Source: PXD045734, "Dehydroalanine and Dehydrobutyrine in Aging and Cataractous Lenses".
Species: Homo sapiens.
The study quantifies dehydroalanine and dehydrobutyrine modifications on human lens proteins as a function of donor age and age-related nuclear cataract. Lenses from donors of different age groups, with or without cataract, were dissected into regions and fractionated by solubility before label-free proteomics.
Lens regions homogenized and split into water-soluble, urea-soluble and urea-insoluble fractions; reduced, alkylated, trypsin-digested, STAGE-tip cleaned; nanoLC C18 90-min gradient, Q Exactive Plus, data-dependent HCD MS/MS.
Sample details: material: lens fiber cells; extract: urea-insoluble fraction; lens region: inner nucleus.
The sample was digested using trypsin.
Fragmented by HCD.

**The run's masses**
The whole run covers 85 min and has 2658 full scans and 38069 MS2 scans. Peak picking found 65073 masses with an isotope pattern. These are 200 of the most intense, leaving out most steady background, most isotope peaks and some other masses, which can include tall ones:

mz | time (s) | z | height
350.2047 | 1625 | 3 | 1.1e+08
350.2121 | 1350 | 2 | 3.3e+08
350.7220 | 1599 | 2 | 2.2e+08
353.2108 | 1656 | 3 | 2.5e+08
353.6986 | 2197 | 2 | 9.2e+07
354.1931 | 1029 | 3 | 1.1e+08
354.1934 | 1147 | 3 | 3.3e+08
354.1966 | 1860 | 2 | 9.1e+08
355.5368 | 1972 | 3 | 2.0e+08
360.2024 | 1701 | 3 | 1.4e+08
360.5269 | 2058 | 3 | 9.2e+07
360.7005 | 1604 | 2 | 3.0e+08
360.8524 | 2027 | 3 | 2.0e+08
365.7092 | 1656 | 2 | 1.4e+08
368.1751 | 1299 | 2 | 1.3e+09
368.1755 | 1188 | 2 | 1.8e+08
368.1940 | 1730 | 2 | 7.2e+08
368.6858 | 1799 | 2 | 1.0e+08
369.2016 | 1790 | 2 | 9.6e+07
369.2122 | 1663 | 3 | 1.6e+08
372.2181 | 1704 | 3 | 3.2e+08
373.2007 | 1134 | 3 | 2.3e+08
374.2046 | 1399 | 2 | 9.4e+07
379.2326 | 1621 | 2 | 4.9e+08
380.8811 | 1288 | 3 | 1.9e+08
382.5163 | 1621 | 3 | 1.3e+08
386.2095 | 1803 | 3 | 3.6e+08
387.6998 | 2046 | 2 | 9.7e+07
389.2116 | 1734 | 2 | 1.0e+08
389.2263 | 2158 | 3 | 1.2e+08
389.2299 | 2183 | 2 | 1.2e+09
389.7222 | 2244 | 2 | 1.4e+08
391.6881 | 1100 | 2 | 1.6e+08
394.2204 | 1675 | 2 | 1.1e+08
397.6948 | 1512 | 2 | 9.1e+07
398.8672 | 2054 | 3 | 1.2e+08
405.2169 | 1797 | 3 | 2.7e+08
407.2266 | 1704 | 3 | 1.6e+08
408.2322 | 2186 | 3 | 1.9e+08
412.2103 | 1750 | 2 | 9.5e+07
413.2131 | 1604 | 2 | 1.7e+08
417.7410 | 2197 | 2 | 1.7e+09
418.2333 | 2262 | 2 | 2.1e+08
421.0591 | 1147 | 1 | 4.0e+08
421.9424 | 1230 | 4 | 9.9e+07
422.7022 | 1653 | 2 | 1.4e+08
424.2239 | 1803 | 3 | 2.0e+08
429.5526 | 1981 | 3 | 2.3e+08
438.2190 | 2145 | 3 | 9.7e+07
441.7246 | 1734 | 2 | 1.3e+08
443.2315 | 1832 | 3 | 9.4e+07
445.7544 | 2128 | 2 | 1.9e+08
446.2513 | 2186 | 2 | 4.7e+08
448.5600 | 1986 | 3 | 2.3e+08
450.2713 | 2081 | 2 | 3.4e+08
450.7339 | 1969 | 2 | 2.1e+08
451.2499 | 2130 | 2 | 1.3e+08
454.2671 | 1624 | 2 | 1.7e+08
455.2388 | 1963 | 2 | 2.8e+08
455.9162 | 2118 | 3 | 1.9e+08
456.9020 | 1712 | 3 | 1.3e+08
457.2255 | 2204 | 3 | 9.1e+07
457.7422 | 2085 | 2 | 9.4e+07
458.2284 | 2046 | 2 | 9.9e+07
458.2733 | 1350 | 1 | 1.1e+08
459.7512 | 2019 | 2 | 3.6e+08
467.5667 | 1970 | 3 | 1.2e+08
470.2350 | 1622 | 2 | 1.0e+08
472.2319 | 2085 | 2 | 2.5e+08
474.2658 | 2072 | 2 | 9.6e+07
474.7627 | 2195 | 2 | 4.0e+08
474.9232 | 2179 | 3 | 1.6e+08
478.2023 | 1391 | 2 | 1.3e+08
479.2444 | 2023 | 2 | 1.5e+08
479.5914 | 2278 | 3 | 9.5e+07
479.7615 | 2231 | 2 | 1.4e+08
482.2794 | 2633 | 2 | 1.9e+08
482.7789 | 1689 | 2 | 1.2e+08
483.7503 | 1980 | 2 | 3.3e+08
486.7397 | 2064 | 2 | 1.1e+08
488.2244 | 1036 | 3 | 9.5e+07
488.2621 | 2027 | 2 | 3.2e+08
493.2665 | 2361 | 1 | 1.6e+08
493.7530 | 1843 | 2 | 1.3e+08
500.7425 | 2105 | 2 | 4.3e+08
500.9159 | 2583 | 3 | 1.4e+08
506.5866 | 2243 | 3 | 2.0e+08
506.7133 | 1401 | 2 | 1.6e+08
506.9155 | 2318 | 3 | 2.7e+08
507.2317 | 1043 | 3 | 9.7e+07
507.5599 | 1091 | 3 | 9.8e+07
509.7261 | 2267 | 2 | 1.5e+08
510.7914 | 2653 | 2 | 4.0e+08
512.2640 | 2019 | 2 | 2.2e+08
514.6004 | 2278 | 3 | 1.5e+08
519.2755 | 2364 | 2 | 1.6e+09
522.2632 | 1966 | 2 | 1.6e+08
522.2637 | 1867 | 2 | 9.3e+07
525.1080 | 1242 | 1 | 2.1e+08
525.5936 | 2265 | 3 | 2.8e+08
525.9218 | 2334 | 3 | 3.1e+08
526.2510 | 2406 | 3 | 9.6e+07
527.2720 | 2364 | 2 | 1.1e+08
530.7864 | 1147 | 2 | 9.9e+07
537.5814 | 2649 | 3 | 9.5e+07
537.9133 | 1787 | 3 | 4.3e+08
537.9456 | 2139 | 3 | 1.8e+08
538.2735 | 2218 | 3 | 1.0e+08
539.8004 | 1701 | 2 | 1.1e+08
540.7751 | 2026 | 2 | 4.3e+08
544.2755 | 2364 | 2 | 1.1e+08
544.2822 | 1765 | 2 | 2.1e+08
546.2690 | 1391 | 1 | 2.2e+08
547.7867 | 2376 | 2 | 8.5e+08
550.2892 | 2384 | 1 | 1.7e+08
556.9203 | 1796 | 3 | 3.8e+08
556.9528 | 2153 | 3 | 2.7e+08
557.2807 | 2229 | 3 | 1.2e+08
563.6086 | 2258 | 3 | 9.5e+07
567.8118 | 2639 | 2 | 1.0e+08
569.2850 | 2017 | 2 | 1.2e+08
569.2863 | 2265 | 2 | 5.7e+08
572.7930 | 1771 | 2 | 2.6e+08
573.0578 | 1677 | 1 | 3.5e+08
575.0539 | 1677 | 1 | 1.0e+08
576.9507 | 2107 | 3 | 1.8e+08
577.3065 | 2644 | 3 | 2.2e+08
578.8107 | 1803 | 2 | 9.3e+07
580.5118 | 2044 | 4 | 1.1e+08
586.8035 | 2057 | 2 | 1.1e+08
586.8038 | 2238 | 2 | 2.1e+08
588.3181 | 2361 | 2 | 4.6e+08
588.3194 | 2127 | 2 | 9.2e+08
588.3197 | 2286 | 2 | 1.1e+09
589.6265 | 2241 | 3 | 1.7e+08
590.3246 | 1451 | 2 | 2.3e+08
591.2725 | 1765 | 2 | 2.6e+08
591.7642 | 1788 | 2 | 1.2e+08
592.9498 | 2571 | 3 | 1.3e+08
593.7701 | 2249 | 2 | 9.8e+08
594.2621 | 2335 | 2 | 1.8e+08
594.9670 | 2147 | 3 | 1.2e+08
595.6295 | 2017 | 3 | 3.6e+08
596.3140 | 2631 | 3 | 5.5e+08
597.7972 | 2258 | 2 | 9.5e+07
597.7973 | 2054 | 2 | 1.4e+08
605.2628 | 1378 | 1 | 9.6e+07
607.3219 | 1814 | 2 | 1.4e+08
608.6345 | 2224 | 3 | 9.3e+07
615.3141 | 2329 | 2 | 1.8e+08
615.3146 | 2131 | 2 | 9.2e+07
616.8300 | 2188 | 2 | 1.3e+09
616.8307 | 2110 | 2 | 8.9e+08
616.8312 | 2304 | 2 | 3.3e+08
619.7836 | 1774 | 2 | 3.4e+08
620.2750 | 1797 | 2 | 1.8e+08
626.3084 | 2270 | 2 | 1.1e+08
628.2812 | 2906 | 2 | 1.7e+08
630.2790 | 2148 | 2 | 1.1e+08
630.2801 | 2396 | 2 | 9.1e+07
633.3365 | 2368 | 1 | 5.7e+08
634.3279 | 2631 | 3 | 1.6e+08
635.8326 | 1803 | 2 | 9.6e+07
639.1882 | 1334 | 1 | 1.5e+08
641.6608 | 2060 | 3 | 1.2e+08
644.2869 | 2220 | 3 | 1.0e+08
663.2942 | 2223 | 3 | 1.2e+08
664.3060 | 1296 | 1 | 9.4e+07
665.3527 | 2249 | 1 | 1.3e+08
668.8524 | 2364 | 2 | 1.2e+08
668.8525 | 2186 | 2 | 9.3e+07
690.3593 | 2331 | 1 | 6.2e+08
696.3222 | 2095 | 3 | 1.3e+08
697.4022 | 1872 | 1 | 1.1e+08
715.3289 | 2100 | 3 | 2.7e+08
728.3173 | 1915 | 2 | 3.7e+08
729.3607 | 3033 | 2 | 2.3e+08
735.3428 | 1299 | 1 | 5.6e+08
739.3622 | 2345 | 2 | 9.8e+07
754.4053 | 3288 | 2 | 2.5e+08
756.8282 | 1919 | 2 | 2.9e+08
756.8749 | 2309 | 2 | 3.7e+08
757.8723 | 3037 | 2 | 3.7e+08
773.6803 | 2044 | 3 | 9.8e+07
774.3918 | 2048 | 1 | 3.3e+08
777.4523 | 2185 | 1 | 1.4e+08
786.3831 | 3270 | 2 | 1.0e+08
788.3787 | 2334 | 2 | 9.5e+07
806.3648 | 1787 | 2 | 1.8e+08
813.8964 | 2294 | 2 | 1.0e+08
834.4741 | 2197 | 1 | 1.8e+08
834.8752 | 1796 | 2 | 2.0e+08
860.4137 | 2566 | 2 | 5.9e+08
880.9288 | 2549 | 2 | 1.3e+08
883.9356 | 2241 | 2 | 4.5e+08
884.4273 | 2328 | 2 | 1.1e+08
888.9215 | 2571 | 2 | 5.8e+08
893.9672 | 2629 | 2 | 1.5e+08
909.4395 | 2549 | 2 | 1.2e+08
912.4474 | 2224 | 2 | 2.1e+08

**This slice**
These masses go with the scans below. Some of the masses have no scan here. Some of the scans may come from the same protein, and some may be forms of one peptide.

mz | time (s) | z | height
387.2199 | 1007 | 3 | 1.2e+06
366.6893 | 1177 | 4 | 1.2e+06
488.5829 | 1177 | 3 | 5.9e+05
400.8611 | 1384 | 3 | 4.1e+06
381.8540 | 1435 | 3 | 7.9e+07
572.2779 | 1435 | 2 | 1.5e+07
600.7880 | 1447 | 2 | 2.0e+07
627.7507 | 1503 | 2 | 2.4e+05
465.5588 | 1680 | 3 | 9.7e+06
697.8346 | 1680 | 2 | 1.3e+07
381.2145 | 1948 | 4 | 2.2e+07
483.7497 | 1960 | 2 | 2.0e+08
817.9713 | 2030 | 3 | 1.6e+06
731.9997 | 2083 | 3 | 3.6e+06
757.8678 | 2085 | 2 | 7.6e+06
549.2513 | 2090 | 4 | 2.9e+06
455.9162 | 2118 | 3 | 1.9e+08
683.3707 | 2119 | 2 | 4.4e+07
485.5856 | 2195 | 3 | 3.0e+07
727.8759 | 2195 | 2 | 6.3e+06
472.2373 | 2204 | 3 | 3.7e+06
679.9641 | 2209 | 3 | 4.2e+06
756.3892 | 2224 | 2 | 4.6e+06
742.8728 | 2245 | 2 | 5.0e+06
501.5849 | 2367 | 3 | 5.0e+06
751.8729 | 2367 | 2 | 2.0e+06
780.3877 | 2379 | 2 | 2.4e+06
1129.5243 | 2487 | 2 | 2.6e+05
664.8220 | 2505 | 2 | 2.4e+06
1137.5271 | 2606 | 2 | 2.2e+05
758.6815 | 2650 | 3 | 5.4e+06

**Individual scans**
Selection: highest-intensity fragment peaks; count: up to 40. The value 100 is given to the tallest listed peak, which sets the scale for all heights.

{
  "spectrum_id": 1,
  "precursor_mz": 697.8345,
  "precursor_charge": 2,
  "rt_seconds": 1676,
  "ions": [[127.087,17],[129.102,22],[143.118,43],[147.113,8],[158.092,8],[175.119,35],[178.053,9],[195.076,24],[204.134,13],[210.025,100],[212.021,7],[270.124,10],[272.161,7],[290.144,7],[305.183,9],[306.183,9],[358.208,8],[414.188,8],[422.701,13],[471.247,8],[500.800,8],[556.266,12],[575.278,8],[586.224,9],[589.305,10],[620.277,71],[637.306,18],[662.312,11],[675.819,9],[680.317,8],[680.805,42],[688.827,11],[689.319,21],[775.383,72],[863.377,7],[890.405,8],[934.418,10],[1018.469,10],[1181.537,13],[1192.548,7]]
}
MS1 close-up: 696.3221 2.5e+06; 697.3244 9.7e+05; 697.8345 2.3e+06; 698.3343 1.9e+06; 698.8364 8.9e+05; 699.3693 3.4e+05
Peaks accounted for: y1 at 175.119, y6 at 589.305, y7 at 775.383, y8 at 890.405, y9 at 1018.469, y10 at 1181.537, b4 at 620.277, b6 at 863.377, b7 at 934.418, y1-NH3 at 158.092, precursor-H2O²⁺ at 688.827, precursor-NH3²⁺ at 689.319
ID: (cam)-RYQDWGATNAR
Certainty: 85%
Competing matches: something else, probability 15%
Protein: Gamma-crystallin D (CRYGD, P07320)

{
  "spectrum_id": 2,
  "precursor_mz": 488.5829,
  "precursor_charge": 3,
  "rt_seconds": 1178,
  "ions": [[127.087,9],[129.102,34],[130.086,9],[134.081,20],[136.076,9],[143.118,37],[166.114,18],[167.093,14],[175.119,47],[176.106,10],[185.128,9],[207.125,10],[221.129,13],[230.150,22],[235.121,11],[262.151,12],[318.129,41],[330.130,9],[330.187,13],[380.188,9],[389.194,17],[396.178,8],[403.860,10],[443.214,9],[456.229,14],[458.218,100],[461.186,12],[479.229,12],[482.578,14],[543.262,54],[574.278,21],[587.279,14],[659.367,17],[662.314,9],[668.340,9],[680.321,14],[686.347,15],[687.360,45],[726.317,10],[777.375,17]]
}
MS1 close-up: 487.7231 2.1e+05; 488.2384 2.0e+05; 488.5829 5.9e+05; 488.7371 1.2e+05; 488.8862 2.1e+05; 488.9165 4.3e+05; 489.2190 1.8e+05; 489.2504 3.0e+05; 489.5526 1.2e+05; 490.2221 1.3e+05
Peaks accounted for: y1 at 175.119, y4 at 456.229, y5 at 543.262, y6 at 680.321, y7 at 777.375, y7²⁺ at 389.194, b3 at 461.186, b4 at 574.278, b5 at 687.360, y6-H2O at 662.314, y7-H2O²⁺ at 380.188, a5 at 659.367, precursor-H2O³⁺ at 482.578
ID: (cam)-SC(cam)RLIPHSGSHR
Certainty: 70%
Competing matches: something else, probability 30%
Protein: Gamma-crystallin D (CRYGD, P07320), if the peptide is right

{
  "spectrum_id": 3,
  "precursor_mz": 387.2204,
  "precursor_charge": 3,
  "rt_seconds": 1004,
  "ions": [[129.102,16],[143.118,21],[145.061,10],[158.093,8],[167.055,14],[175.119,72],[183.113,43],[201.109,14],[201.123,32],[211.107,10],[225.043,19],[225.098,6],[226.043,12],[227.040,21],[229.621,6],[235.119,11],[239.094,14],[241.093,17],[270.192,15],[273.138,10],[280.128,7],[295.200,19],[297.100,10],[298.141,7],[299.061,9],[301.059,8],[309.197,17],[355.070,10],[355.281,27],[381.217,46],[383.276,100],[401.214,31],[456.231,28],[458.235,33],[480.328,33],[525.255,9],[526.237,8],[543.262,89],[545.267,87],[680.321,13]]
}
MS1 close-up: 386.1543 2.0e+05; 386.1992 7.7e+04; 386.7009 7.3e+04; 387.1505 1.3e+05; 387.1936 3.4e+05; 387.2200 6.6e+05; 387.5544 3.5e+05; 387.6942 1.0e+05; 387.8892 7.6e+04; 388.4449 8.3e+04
Peaks accounted for: y1 at 175.119, y4 at 456.231, y5 at 543.262, y6 at 680.321, b2 at 270.192, b3 at 383.276, b4 at 480.328, b5²⁺ at 309.197, y1-NH3 at 158.093, y5-H2O at 525.255, y5-NH3 at 526.237, a3 at 355.281, precursor-H2O³⁺ at 381.217, int SG at 145.061, int HS at 225.098, int PH at 235.119
ID: RLIPHSGSHR
Certainty: 99%
Protein: Gamma-crystallin D (CRYGD, P07320)

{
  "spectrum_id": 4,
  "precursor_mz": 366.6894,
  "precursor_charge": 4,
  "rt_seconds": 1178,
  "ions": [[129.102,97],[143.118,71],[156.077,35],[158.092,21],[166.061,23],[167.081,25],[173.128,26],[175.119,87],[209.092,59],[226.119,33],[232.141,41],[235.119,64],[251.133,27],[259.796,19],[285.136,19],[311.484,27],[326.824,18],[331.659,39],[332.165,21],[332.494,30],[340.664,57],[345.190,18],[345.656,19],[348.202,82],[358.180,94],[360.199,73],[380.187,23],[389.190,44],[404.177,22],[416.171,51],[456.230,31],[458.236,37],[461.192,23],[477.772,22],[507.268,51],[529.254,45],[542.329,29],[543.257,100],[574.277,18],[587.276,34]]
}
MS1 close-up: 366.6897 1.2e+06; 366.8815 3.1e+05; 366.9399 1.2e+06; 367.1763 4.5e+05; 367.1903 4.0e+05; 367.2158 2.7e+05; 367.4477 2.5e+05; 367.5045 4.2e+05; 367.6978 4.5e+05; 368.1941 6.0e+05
Compared with scan 3, this peptide measures about 304.09 Da heavier. Recurring here: scan 3's y1, y4 and y5. Shifted by that mass: that scan's b2 to 574.277 (b4 here).
Peaks accounted for: y1 at 175.119, y4 at 456.230, y5 at 543.257, y6²⁺ at 340.664, y7²⁺ at 389.190, y7³⁺ at 259.796, b3 at 461.192, b4 at 574.277, y1-NH3 at 158.092, y6-H2O²⁺ at 331.659, y7-H2O²⁺ at 380.187, int IPH at 348.202
ID: (cam)-SC(cam)RLIPHSGSHR
Certainty: 65%
Competing matches: something else, probability 35%
Protein: Gamma-crystallin D (CRYGD, P07320), if the peptide is right

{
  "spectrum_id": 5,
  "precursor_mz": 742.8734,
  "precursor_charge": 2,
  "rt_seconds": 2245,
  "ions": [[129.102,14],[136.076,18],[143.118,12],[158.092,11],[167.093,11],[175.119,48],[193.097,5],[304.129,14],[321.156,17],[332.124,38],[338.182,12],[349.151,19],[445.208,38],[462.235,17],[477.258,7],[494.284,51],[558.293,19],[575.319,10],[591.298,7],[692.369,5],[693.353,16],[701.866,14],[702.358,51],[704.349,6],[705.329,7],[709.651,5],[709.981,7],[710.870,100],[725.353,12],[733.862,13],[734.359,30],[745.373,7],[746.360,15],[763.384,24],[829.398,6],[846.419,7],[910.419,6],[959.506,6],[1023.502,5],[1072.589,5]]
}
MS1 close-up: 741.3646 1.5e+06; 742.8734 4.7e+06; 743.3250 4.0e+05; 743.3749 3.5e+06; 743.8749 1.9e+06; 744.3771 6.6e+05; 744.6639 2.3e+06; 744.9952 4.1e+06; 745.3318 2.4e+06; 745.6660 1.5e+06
Peaks accounted for: y1 at 175.119, y3 at 494.284, y6 at 763.384, y7 at 910.419, y8 at 1023.502, b2 at 349.151, b3 at 462.235, b4 at 575.319, y3-NH3 at 477.258, y4-H2O at 591.298, y6-H2O at 745.373, y6-NH3 at 746.360, y7-CH4SO at 846.419, y8-CH4SO at 959.506, y9-CH4SO at 1072.589, b2-NH3 at 332.124, b3-NH3 at 445.208, b4-NH3 at 558.293, b5-H2O at 704.349, b5-NH3 at 705.329, a1 at 158.092, a2 at 321.156, precursor-CH4SO²⁺ at 710.870, precursor-H2O²⁺ at 733.862, precursor-NH3²⁺ at 734.359, Y immonium at 136.076
ID: (cam)-QYLLM(ox)PGDYRR
Certainty: 55%
Competing matches: something else, probability 45%
Protein: Gamma-crystallin D (CRYGD, P07320), if the peptide is right

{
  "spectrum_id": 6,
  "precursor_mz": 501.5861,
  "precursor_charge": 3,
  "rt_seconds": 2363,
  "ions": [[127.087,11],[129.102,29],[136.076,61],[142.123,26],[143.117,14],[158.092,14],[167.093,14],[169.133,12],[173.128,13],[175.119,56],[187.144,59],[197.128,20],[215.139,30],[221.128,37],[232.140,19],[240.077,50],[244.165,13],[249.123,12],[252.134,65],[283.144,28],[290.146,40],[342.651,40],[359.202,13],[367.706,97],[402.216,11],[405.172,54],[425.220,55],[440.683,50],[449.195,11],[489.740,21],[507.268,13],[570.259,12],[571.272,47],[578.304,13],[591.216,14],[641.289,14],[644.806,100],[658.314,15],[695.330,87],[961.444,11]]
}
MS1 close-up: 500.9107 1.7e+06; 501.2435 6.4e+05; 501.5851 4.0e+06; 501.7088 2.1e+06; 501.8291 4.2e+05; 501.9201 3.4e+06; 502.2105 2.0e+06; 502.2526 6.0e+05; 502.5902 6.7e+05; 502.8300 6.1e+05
Peaks accounted for: y1 at 175.119, y2 at 232.140, y4 at 507.268, y5 at 578.304, y6²⁺ at 367.706, y7²⁺ at 425.220, y8²⁺ at 489.740, y9²⁺ at 571.272, y10²⁺ at 644.806, y11²⁺ at 695.330, b2 at 215.139, y1-NH3 at 158.092, y8-NH3 at 961.444, b2-H2O at 197.128, a2 at 187.144, int TF-CO at 221.128, int TF at 249.123, Y immonium at 136.076
ID: ITFYEDRAFQGR
Certainty: 99%
Protein: Gamma-crystallin C (CRYGC, P07315) (or a close relative)

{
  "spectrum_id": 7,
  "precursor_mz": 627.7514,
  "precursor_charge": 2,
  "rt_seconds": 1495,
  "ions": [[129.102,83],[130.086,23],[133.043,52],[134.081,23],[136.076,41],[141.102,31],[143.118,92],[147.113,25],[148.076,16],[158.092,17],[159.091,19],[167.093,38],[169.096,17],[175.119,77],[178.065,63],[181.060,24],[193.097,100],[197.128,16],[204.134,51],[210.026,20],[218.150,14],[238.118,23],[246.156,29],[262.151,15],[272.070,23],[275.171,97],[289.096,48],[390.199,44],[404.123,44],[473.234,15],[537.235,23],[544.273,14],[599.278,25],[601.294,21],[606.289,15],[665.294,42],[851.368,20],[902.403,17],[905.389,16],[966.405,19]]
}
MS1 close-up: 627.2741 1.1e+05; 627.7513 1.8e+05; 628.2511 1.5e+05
Peaks accounted for: y1 at 147.113, y2 at 218.150, y3 at 390.199, y4 at 537.235, y6 at 665.294, y7 at 851.368, y8 at 966.405, b2 at 289.096, b3 at 404.123, y1-H2O at 129.102, y1-NH3 at 130.086, y4-CH4SO at 473.234, y5-CH4SO at 544.273, y6-CH4SO at 601.294, y8-CH4SO at 902.403, b2-NH3 at 272.070, a1 at 133.043, W immonium at 159.091
ID: C(cam)QDWGAM(ox)D(cam)AK
Certainty: 70%
Competing matches: something else, probability 30%
Protein: Gamma-crystallin C (CRYGC, P07315), if the peptide is right

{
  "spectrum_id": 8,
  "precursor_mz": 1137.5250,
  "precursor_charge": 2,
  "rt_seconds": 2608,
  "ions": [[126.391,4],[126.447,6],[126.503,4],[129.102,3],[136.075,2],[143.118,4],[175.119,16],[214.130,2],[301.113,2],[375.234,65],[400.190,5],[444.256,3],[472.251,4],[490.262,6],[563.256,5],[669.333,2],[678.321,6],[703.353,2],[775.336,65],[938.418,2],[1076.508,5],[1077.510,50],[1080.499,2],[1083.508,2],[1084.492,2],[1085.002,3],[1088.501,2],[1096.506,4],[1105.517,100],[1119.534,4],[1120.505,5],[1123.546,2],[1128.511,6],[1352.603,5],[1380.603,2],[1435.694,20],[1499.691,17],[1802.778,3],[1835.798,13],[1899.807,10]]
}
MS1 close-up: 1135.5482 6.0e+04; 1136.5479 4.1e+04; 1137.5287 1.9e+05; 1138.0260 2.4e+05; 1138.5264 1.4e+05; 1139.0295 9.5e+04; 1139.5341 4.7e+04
Peaks accounted for: y1 at 175.119, y3 at 375.234, y4 at 490.262, y12 at 1499.691, b1 at 214.130, b3 at 400.190, b4 at 563.256, b6 at 775.336, b10 at 1380.603, b15 at 1899.807, y4-H2O at 472.251, y12-CH4SO at 1435.694, b15-CH4SO at 1835.798, a10 at 1352.603, precursor-CH4SO²⁺ at 1105.517, precursor-H2O²⁺ at 1128.511, Y immonium at 136.075
ID: (cam)-RGEYPDYQQWM(ox)GLSDSIR
Certainty: 65%
Competing matches: something else, probability 35%
Protein: Gamma-crystallin C (CRYGC, P07315) (or a close relative), if the peptide is right

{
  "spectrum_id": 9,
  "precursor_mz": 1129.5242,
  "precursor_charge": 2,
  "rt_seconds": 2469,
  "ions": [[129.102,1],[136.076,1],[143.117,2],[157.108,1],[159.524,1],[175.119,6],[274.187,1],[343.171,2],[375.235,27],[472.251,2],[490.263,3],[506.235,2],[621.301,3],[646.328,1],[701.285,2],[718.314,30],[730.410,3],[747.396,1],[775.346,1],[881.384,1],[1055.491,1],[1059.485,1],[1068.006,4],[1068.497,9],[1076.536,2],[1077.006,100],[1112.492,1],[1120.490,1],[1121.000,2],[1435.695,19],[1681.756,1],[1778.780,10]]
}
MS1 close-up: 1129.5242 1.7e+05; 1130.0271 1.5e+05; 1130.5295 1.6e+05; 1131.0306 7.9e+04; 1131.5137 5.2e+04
Peaks accounted for: y1 at 175.119, y3 at 375.235, y4 at 490.263, y7 at 747.396, b3 at 343.171, b4 at 506.235, b6 at 718.314, b7 at 881.384, b13 at 1681.756, y1-H2O at 157.108, y4-H2O at 472.251, b6-NH3 at 701.285, precursor-NH3²⁺ at 1121.000, Y immonium at 136.076
ID: RGEYPDYQQWM(cam)GLSDSIR
Certainty: 70%
Competing matches: something else, probability 30%
Protein: Gamma-crystallin C (CRYGC, P07315) (or a close relative), if the peptide is right

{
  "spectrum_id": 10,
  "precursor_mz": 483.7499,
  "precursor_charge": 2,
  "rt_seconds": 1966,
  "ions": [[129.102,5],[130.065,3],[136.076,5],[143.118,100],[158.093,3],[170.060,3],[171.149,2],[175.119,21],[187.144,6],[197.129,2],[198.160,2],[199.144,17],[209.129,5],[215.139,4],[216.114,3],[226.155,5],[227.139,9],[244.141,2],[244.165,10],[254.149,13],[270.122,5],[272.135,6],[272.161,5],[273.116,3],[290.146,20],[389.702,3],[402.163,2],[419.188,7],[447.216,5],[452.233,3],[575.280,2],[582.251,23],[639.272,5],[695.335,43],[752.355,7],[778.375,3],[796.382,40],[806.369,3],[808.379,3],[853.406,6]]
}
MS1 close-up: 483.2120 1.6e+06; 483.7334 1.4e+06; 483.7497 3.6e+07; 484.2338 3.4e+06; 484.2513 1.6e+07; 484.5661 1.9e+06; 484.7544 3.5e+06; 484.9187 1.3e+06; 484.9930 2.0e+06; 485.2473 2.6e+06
Peaks accounted for: y1 at 175.119, y2 at 290.146, y3 at 419.188, y4 at 582.251, y5 at 695.335, y6 at 796.382, b2 at 272.161, y1-NH3 at 158.093, y2-H2O at 272.135, y2-NH3 at 273.116, y3-NH3 at 402.163, y6-H2O at 778.375, b2-H2O at 254.149, a1 at 143.118, a2 at 244.165, int TL-CO at 187.144, int TL-H2O at 197.129, int TL at 215.139, Y immonium at 136.076
ID: (cam)-ITLYEDR
Certainty: 75%
Competing matches: something else, probability 25%
Protein: Gamma-crystallin D (CRYGD, P07320) (or a close relative), if the peptide is right

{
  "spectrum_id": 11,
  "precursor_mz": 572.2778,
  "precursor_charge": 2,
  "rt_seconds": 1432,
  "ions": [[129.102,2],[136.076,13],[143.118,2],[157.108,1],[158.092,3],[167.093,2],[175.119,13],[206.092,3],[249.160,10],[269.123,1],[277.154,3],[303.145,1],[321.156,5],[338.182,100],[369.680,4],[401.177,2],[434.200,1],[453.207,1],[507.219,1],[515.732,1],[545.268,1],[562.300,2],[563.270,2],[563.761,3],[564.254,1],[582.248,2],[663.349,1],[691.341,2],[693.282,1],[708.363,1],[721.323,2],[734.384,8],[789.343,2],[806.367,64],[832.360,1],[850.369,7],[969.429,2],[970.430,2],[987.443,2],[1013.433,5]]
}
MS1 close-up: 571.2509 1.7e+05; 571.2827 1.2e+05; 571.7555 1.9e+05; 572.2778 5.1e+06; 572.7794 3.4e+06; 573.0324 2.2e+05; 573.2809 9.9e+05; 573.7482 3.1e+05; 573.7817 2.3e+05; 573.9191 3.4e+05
Peaks accounted for: y1 at 175.119, y2 at 338.182, y3 at 453.207, y4 at 582.248, y5²⁺ at 369.680, y6²⁺ at 434.200, y7²⁺ at 515.732, b2 at 277.154, b4 at 562.300, b5 at 691.341, b6 at 806.367, b7 at 969.429, y1-H2O at 157.108, y1-NH3 at 158.092, y2-NH3 at 321.156, y5-NH3 at 721.323, y6-NH3 at 850.369, y7-NH3 at 1013.433, y7-NH3²⁺ at 507.219, b4-NH3 at 545.268, b6-NH3 at 789.343, a2 at 249.160, a5 at 663.349, precursor-H2O²⁺ at 563.270, precursor-NH3²⁺ at 563.761, int RED at 401.177, Y immonium at 136.076
ID: LYEREDYR
Certainty: 99%
Protein: Gamma-crystallin D (CRYGD, P07320)

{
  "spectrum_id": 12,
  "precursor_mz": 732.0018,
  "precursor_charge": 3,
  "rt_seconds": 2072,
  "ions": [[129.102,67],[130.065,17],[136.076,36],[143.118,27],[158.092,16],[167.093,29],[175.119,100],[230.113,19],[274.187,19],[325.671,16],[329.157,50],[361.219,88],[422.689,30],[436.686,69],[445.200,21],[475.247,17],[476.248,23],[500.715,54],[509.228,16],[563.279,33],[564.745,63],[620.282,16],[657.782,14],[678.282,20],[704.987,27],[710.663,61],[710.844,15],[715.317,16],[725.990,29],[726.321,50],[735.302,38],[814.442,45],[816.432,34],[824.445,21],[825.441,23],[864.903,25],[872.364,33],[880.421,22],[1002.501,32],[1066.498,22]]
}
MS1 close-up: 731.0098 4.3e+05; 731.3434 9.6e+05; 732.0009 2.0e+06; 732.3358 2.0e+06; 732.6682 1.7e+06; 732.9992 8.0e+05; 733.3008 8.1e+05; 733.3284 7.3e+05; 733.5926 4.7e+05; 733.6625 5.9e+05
Peaks accounted for: y1 at 175.119, y2 at 274.187, y3 at 361.219, y4 at 476.248, y5 at 563.279, y8 at 880.421, y9 at 1066.498, b3 at 329.157, b6 at 678.282, b7 at 872.364, b7²⁺ at 436.686, b8²⁺ at 500.715, b9²⁺ at 564.745, b10²⁺ at 657.782, y1-NH3 at 158.092, y4-NH3²⁺ at 230.113, y9-CH4SO at 1002.501, precursor-CH4SO³⁺ at 710.663, precursor-H2O³⁺ at 725.990, precursor-NH3³⁺ at 726.321, Y immonium at 136.076
ID: RGDYADH(cam)QQWM(ox)GLSDSVR
Certainty: 40%
Competing matches: RGDYAD(cam)HQQWM(ox)GLSDSVR, probability 20%; (cam)-RGDYADHQQWM(ox)GLSDSVR, probability 10%; something else, probability 30%
Protein: Gamma-crystallin D (CRYGD, P07320), if the peptide is right

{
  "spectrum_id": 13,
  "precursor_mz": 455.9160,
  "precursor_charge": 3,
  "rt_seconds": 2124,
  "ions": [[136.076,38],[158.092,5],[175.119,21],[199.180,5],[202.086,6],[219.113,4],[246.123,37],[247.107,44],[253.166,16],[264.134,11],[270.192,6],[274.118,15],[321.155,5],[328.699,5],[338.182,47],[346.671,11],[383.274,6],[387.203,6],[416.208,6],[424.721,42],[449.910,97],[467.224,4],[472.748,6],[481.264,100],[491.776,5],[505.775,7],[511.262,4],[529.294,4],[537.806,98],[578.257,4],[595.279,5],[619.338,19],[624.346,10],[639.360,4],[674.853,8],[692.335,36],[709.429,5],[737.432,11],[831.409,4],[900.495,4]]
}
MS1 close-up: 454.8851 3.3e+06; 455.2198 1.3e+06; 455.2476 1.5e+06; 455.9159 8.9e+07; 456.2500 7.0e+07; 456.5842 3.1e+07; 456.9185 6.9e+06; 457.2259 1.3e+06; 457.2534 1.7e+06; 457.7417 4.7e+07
Peaks accounted for: y1 at 175.119, y2 at 338.182, y3 at 467.224, y4 at 595.279, y5 at 692.335, y5²⁺ at 346.671, y6²⁺ at 424.721, y7²⁺ at 481.264, y8²⁺ at 537.806, y9²⁺ at 619.338, y1-NH3 at 158.092, y2-NH3 at 321.155, y4-NH3 at 578.257, y6-NH3 at 831.409, y6-NH3²⁺ at 416.208, y7-NH3²⁺ at 472.748, y8-NH3²⁺ at 529.294, b2-H2O at 274.118, b3-H2O at 387.203, b5-H2O²⁺ at 328.699, b8-H2O²⁺ at 505.775, a2 at 264.134, precursor-H2O³⁺ at 449.910, int LR at 270.192, int LLR at 383.274, int RPQE at 511.262, Y immonium at 136.076
ID: QYLLRPQEYR
Certainty: 99%
Protein: Gamma-crystallin C (CRYGC, P07315)

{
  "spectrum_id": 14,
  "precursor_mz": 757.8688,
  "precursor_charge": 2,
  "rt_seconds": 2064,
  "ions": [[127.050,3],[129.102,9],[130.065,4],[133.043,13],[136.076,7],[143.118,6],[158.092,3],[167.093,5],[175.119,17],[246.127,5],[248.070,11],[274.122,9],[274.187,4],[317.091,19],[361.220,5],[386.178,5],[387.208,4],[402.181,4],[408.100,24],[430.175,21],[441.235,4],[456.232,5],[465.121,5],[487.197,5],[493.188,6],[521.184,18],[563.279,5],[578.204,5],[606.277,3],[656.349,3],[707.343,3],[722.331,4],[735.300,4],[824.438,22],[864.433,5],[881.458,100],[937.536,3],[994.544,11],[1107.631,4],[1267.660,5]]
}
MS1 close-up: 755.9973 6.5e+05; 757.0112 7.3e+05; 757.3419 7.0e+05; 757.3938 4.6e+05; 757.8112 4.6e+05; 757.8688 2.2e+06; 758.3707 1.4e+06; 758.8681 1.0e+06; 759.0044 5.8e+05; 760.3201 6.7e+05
Peaks accounted for: y1 at 175.119, y3 at 456.232, y5 at 656.349, y7 at 881.458, y7²⁺ at 441.235, y8 at 994.544, y9 at 1107.631, y10 at 1267.660, b2 at 248.070, b3 at 408.100, b4 at 521.184, y1-NH3 at 158.092, y7-NH3 at 864.433, a4 at 493.188, int C(cam)L-CO at 246.127, int C(cam)L at 274.122, int C(cam)LI at 387.208, int PQTVSH(cam) at 707.343, C(cam) immonium at 133.043
ID: SC(cam)C(cam)LIPQTVSH(cam)R
Certainty: 75%
Competing matches: something else, probability 25%
Protein: Gamma-crystallin C (CRYGC, P07315), if the peptide is right

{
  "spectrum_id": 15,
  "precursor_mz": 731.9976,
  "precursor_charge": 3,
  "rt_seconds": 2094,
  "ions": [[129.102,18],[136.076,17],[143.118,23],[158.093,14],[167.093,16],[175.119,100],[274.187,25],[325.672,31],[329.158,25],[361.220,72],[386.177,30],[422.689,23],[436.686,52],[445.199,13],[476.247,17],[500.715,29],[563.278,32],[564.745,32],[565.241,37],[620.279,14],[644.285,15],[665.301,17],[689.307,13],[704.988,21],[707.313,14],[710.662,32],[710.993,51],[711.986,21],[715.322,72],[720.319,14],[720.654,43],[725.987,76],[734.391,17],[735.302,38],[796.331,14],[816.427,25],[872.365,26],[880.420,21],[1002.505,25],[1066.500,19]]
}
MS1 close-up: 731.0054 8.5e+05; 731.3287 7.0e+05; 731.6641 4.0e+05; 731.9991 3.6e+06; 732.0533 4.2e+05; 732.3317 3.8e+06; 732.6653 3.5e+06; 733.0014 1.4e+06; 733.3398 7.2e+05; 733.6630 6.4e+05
Peaks accounted for: y1 at 175.119, y2 at 274.187, y3 at 361.220, y4 at 476.247, y5 at 563.278, y8 at 880.420, y9 at 1066.500, b3 at 386.177, b5 at 620.279, b6 at 735.302, b7 at 872.365, b7²⁺ at 436.686, b8²⁺ at 500.715, b9²⁺ at 564.745, y1-NH3 at 158.093, y8-CH4SO at 816.427, y9-CH4SO at 1002.505, a6 at 707.313, precursor-CH4SO³⁺ at 710.662, precursor-H2O³⁺ at 725.987, Y immonium at 136.076, precursor-CH4SO³⁺ iso1 at 710.993
ID: (cam)-RGDYADHQQWM(ox)GLSDSVR
Certainty: 60%
Competing matches: RGD(cam)YADHQQWM(ox)GLSDSVR, probability 10%; something else, probability 30%
Protein: Gamma-crystallin D (CRYGD, P07320), if the peptide is right

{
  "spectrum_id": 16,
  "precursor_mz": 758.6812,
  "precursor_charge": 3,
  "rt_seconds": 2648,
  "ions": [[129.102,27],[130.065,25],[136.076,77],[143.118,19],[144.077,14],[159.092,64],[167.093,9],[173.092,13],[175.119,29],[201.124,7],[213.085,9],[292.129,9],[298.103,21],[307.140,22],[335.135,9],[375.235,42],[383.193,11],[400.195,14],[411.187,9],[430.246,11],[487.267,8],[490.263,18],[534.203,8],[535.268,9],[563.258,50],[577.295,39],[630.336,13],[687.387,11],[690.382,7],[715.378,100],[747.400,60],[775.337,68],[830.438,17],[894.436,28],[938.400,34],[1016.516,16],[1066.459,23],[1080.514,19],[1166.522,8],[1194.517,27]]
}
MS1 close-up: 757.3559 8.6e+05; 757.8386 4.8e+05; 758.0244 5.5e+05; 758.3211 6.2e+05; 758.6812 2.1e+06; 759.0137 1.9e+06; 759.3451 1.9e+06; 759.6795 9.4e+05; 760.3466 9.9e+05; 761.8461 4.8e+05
Peaks accounted for: y1 at 175.119, y3 at 375.235, y4 at 490.263, y5 at 577.295, y6 at 690.382, y7 at 747.400, y8 at 894.436, y9 at 1080.514, b3 at 400.195, b4 at 563.258, b6 at 775.337, b7 at 938.400, b8 at 1066.459, b9 at 1194.517, y8-CH4SO at 830.438, y9-CH4SO at 1016.516, a9 at 1166.522, int LS at 201.124, int PD at 213.085, int YQ at 292.129, Y immonium at 136.076, W immonium at 159.092
ID: (cam)-RGEYPDYQQWM(ox)GLSDSIR
Certainty: 60%
Competing matches: RGE(cam)YPDYQQWM(ox)GLSDSIR, probability 10%; something else, probability 30%
Protein: Gamma-crystallin C (CRYGC, P07315) (or a close relative), if the peptide is right

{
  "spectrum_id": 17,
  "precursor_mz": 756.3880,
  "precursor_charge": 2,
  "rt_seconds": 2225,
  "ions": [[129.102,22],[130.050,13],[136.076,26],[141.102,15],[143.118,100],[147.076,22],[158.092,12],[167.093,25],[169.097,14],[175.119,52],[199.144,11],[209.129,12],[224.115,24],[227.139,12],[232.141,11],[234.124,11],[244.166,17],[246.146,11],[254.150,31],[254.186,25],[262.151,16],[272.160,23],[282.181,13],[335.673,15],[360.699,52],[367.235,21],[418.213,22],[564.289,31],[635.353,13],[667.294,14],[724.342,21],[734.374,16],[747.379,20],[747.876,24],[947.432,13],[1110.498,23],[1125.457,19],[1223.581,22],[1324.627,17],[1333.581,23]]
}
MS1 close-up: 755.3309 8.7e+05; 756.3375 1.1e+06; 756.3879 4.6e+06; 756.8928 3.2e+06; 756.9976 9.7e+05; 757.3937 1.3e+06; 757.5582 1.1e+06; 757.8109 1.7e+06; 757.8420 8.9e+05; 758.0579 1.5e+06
Peaks accounted for: y1 at 175.119, y2 at 232.141, y5 at 564.289, y6²⁺ at 360.699, y7²⁺ at 418.213, b2 at 272.160, y1-NH3 at 158.092, y8-NH3 at 947.432, y9-NH3 at 1110.498, y10-NH3 at 1223.581, y11-NH3 at 1324.627, b2-H2O at 254.150, b3-H2O at 367.235, a1 at 143.118, a2 at 244.166, precursor-H2O²⁺ at 747.379, precursor-NH3²⁺ at 747.876, Y immonium at 136.076
ID: (cam)-ITLYEDRGFQGR
Certainty: 75%
Competing matches: something else, probability 25%
Protein: Gamma-crystallin D (CRYGD, P07320), if the peptide is right

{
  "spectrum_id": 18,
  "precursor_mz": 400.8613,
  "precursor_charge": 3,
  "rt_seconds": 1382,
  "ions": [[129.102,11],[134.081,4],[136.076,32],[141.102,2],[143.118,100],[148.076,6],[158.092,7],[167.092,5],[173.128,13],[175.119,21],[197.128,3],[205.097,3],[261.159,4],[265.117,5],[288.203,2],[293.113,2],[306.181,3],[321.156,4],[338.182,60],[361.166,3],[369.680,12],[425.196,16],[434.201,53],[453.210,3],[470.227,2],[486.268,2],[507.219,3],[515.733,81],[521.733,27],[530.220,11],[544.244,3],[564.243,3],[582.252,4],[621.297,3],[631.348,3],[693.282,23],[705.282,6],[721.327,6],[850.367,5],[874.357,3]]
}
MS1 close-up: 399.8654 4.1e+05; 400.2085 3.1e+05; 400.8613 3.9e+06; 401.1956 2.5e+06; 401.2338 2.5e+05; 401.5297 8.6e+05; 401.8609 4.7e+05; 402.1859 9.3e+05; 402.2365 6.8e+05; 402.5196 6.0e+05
Relative to scan 11, this peptide measures about 57.02 Da heavier. Shared peaks include scan 11's y1, y2, y3, y4, y5²⁺, y6²⁺ and y7²⁺.
Peaks accounted for: y1 at 175.119, y2 at 338.182, y3 at 453.210, y4 at 582.252, y5²⁺ at 369.680, y6²⁺ at 434.201, y7²⁺ at 515.733, y1-NH3 at 158.092, y2-NH3 at 321.156, y4-H2O at 564.243, y5-NH3 at 721.327, y5-NH3²⁺ at 361.166, y6-NH3 at 850.367, y6-H2O²⁺ at 425.196, y7-NH3²⁺ at 507.219, a1 at 143.118, a2 at 306.181, int YE-CO at 265.117, int YE at 293.113, int ERED at 530.220, Y immonium at 136.076
ID: (cam)-LYEREDYR
Certainty: 75%
Competing matches: something else, probability 25%
Protein: Gamma-crystallin D (CRYGD, P07320), if the peptide is right

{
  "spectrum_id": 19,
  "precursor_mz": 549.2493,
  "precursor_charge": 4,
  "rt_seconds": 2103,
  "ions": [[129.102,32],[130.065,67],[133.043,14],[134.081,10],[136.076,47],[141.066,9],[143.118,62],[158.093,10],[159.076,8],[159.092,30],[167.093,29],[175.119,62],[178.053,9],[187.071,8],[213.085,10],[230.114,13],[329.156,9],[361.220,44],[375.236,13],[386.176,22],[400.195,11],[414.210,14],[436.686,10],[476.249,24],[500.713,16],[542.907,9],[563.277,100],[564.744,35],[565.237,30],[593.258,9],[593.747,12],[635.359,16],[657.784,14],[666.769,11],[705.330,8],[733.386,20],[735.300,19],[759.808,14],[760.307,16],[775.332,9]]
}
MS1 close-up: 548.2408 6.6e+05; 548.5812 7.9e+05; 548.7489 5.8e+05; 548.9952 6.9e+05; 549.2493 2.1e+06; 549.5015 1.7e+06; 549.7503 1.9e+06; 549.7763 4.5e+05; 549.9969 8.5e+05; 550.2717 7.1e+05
Peaks accounted for: y1 at 175.119, y3 at 361.220, y4 at 476.249, y5 at 563.277, y7 at 733.386, b3 at 386.176, b6 at 735.300, b7²⁺ at 436.686, b8²⁺ at 500.713, b9²⁺ at 564.744, b10²⁺ at 657.784, b12²⁺ at 759.808, y1-NH3 at 158.093, y4-NH3²⁺ at 230.114, int AD-CO at 159.076, int AD at 187.071, Y immonium at 136.076, W immonium at 159.092, b12²⁺ iso1 at 760.307
ID: (cam)-RGDYADHQQWM(ox)GLSDSVR
Certainty: 45%
Competing matches: RGDYAD(cam)HQQWM(ox)GLSDSVR, probability 10%; RGD(cam)YADHQQWM(ox)GLSDSVR, probability 10%; something else, probability 35%
Protein: Gamma-crystallin D (CRYGD, P07320), if the peptide is right

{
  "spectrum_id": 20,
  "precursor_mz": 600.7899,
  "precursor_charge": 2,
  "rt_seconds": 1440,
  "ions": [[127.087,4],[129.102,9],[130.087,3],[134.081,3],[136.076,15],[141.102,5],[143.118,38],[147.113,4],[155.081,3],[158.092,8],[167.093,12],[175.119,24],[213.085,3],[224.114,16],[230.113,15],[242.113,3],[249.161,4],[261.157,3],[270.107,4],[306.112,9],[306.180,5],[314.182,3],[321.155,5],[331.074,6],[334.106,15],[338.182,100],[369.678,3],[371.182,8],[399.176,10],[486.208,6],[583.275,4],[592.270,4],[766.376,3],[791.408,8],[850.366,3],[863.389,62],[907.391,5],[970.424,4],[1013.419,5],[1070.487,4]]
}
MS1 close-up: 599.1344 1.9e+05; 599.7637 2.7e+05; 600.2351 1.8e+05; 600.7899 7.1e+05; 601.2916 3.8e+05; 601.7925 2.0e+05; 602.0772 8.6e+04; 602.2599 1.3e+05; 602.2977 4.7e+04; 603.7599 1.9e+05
Peaks accounted for: y1 at 175.119, y2 at 338.182, y5²⁺ at 369.678, b6 at 863.389, y1-NH3 at 158.092, y2-NH3 at 321.155, y6-NH3 at 850.366, y7-NH3 at 1013.419, a1 at 143.118, a2 at 306.180, precursor-NH3²⁺ at 592.270, Y immonium at 136.076
ID: (cam)-LYEREDYR
Certainty: 40%
Competing matches: something else, probability 60%
Protein: Gamma-crystallin D (CRYGD, P07320), if the peptide is right

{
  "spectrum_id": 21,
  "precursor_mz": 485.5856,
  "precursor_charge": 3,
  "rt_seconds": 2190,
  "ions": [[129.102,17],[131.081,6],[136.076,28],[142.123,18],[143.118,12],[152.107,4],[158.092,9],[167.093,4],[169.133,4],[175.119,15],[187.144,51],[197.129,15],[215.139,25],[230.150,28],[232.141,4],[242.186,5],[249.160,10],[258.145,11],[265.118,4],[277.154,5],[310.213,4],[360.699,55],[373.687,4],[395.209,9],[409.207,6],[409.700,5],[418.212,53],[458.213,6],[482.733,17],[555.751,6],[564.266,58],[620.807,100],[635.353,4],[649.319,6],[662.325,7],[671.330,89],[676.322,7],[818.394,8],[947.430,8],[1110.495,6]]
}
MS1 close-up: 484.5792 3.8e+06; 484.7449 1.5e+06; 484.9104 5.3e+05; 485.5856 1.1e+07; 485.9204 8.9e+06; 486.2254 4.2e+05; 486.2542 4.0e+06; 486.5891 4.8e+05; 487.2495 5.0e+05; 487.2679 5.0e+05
Peaks accounted for: y1 at 175.119, y2 at 232.141, y6²⁺ at 360.699, y7²⁺ at 418.212, y8²⁺ at 482.733, y9²⁺ at 564.266, y10²⁺ at 620.807, y11²⁺ at 671.330, b2 at 215.139, y1-NH3 at 158.092, y7-NH3 at 818.394, y7-H2O²⁺ at 409.207, y7-NH3²⁺ at 409.700, y8-NH3 at 947.430, y9-NH3 at 1110.495, y9-NH3²⁺ at 555.751, y11-H2O²⁺ at 662.325, b2-H2O at 197.129, b3-H2O at 310.213, a2 at 187.144, int LY-CO at 249.160, int LY at 277.154, Y immonium at 136.076
ID: ITLYEDRGFQGR
Certainty: 99%
Protein: Gamma-crystallin D (CRYGD, P07320)

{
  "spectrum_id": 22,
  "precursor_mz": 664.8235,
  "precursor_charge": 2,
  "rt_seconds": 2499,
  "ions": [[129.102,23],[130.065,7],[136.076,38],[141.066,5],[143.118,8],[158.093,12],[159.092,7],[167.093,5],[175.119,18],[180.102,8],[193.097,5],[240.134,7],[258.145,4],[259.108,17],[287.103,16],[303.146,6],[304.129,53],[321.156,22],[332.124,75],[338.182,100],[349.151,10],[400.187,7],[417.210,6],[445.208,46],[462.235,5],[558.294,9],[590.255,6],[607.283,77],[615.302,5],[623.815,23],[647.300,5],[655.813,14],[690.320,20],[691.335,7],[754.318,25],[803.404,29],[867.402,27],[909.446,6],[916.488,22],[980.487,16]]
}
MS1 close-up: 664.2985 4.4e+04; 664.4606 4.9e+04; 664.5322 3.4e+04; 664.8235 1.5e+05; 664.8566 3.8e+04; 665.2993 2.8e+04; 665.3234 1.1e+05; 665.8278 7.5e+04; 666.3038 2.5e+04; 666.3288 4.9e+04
Peaks accounted for: y1 at 175.119, y2 at 338.182, y5 at 607.283, y6 at 754.318, y7 at 867.402, y8 at 980.487, b2 at 349.151, b3 at 462.235, y5-NH3 at 590.255, y6-CH4SO at 690.320, y7-CH4SO at 803.404, y8-CH4SO at 916.488, b2-NH3 at 332.124, b3-NH3 at 445.208, b4-NH3 at 558.294, a1 at 158.093, a2 at 321.156, precursor-H2O²⁺ at 655.813, Y immonium at 136.076
ID: (cam)-QYLLM(ox)PGDYR
Certainty: 30%
Competing matches: something else, probability 70%
Protein: Gamma-crystallin D (CRYGD, P07320), if the peptide is right

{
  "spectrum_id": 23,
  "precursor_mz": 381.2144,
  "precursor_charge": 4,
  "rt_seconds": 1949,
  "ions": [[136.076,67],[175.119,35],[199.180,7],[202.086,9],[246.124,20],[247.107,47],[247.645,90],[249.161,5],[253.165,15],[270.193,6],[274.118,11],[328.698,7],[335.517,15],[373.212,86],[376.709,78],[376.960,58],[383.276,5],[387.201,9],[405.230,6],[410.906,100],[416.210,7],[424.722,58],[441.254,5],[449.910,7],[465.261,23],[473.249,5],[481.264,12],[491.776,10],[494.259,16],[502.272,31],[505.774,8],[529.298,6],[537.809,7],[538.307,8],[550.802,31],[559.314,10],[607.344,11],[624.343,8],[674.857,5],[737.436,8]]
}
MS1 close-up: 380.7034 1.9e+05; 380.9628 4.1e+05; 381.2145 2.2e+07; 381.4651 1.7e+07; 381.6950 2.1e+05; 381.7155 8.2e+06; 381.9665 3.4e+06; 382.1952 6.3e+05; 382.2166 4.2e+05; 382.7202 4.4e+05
Peaks accounted for: no assignments
ID: no peptide assigned

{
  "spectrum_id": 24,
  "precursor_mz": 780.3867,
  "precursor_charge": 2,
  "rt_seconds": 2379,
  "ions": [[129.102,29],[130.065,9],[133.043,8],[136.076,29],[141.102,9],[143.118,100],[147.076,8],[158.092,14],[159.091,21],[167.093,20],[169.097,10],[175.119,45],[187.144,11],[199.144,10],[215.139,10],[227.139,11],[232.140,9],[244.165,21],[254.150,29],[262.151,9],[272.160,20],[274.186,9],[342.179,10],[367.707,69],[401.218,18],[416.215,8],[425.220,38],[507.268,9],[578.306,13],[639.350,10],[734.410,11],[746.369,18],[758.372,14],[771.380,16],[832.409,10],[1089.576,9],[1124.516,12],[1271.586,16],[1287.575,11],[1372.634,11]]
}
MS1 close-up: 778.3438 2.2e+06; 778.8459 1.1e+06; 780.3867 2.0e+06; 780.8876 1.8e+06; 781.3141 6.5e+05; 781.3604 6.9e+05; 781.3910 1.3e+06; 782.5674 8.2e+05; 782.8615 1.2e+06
Relative to scan 6, the neutral mass is about 57.02 Da heavier. Shared peaks include that scan's y1, y2, y4, y5, y6²⁺ and y7²⁺. Shifted by that mass: scan 6's b2 to 272.160.
Peaks accounted for: y1 at 175.119, y2 at 232.140, y4 at 507.268, y5 at 578.306, y6 at 734.410, y6²⁺ at 367.707, y7²⁺ at 425.220, b2 at 272.160, y1-NH3 at 158.092, y7-NH3 at 832.409, y7-H2O²⁺ at 416.215, y9-NH3 at 1124.516, y10-NH3 at 1271.586, y11-NH3 at 1372.634, b2-H2O at 254.150, b3-H2O at 401.218, a1 at 143.118, a2 at 244.165, precursor-H2O²⁺ at 771.380, Y immonium at 136.076
ID: (cam)-ITFYEDRAFQGR
Certainty: 75%
Competing matches: something else, probability 25%
Protein: Gamma-crystallin C (CRYGC, P07315) (or a close relative), if the peptide is right

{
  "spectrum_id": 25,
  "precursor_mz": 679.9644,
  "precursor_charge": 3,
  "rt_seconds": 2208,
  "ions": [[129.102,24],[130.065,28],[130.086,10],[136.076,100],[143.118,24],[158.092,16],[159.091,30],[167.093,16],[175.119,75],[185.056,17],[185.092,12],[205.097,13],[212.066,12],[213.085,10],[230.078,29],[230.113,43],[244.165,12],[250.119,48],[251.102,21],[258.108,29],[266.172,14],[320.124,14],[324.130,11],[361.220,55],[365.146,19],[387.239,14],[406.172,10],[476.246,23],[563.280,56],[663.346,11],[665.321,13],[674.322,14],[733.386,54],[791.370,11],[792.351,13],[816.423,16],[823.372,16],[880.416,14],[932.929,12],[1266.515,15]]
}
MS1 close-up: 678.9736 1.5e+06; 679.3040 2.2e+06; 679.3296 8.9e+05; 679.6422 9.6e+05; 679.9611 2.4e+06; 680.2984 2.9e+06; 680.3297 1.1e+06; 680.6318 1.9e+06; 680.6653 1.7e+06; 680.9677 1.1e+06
Peaks accounted for: y1 at 175.119, y3 at 361.220, y4 at 476.246, y5 at 563.280, y7 at 733.386, y8 at 880.416, y14²⁺ at 823.372, b2 at 230.078, y1-NH3 at 158.092, y4-NH3²⁺ at 230.113, y8-CH4SO at 816.423, y14-CH4SO²⁺ at 791.370, b2-H2O at 212.066, a3 at 365.146, int ADH at 324.130, Y immonium at 136.076, W immonium at 159.091
ID: (cam)-GDYADHQQWM(ox)GLSDSVR
Certainty: 70%
Competing matches: something else, probability 30%
Protein: Gamma-crystallin D (CRYGD, P07320), if the peptide is right

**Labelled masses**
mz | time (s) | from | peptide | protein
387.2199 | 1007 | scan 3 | RLIPHSGSHR | CRYGD
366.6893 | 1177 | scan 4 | (cam)-SC(cam)RLIPHSGSHR (uncertain) | CRYGD, if the peptide is right
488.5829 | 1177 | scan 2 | (cam)-SC(cam)RLIPHSGSHR (uncertain) | CRYGD, if the peptide is right
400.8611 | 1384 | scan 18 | (cam)-LYEREDYR (uncertain) | CRYGD, if the peptide is right
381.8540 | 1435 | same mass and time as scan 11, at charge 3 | LYEREDYR | CRYGD
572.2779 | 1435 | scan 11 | LYEREDYR | CRYGD
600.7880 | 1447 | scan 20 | (cam)-LYEREDYR (only a guess) | CRYGD, if the peptide is right
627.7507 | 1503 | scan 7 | C(cam)QDWGAM(ox)D(cam)AK (uncertain) | CRYGC, if the peptide is right
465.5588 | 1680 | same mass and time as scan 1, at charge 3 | (cam)-RYQDWGATNAR | CRYGD
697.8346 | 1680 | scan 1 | (cam)-RYQDWGATNAR | CRYGD
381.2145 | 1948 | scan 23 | unknown | -
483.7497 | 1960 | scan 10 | (cam)-ITLYEDR (uncertain) | CRYGD (or a close relative), if the peptide is right
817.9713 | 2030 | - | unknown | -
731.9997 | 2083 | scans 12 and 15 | (cam)-RGDYADHQQWM(ox)GLSDSVR (uncertain) | CRYGD, if the peptide is right
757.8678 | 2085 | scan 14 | SC(cam)C(cam)LIPQTVSH(cam)R (uncertain) | CRYGC, if the peptide is right
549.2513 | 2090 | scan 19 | (cam)-RGDYADHQQWM(ox)GLSDSVR (only a guess) | CRYGD, if the peptide is right
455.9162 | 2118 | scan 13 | QYLLRPQEYR | CRYGC
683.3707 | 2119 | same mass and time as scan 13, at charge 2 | QYLLRPQEYR | CRYGC
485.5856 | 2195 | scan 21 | ITLYEDRGFQGR | CRYGD
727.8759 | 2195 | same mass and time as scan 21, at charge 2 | ITLYEDRGFQGR | CRYGD
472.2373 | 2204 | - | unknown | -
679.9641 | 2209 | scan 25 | (cam)-GDYADHQQWM(ox)GLSDSVR (uncertain) | CRYGD, if the peptide is right
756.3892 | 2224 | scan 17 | (cam)-ITLYEDRGFQGR (uncertain) | CRYGD, if the peptide is right
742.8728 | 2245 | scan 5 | (cam)-QYLLM(ox)PGDYRR (uncertain) | CRYGD, if the peptide is right
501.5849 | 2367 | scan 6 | ITFYEDRAFQGR | CRYGC (or a close relative)
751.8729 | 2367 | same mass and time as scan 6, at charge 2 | ITFYEDRAFQGR | CRYGC (or a close relative)
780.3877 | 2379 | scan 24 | (cam)-ITFYEDRAFQGR (uncertain) | CRYGC (or a close relative), if the peptide is right
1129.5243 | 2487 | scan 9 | RGEYPDYQQWM(cam)GLSDSIR (uncertain) | CRYGC (or a close relative), if the peptide is right
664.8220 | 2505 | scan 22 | (cam)-QYLLM(ox)PGDYR (only a guess) | CRYGD, if the peptide is right
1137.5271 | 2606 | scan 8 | (cam)-RGEYPDYQQWM(ox)GLSDSIR (uncertain) | CRYGC (or a close relative), if the peptide is right
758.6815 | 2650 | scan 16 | (cam)-RGEYPDYQQWM(ox)GLSDSIR (uncertain) | CRYGC (or a close relative), if the peptide is right

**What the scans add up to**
- Scans 1, 3, 11 and 21: 4 peptides of Gamma-crystallin D (CRYGD, P07320). These scans cover residues 4-15, 80-89, 92-99 and 153-163 of its 174 residues. Scans 2, 4, 5, 10, 12, 15, 17, 18, 19, 20, 22 and 25 may belong here too.
- Scans 6 and 13: 2 peptides of Gamma-crystallin C (CRYGC, P07315). These scans cover residues 4-15 and 143-152 of its 174 residues. 1 of the peptides could also come from a close relative. Scans 7, 8, 9, 14, 16 and 24 may belong here too.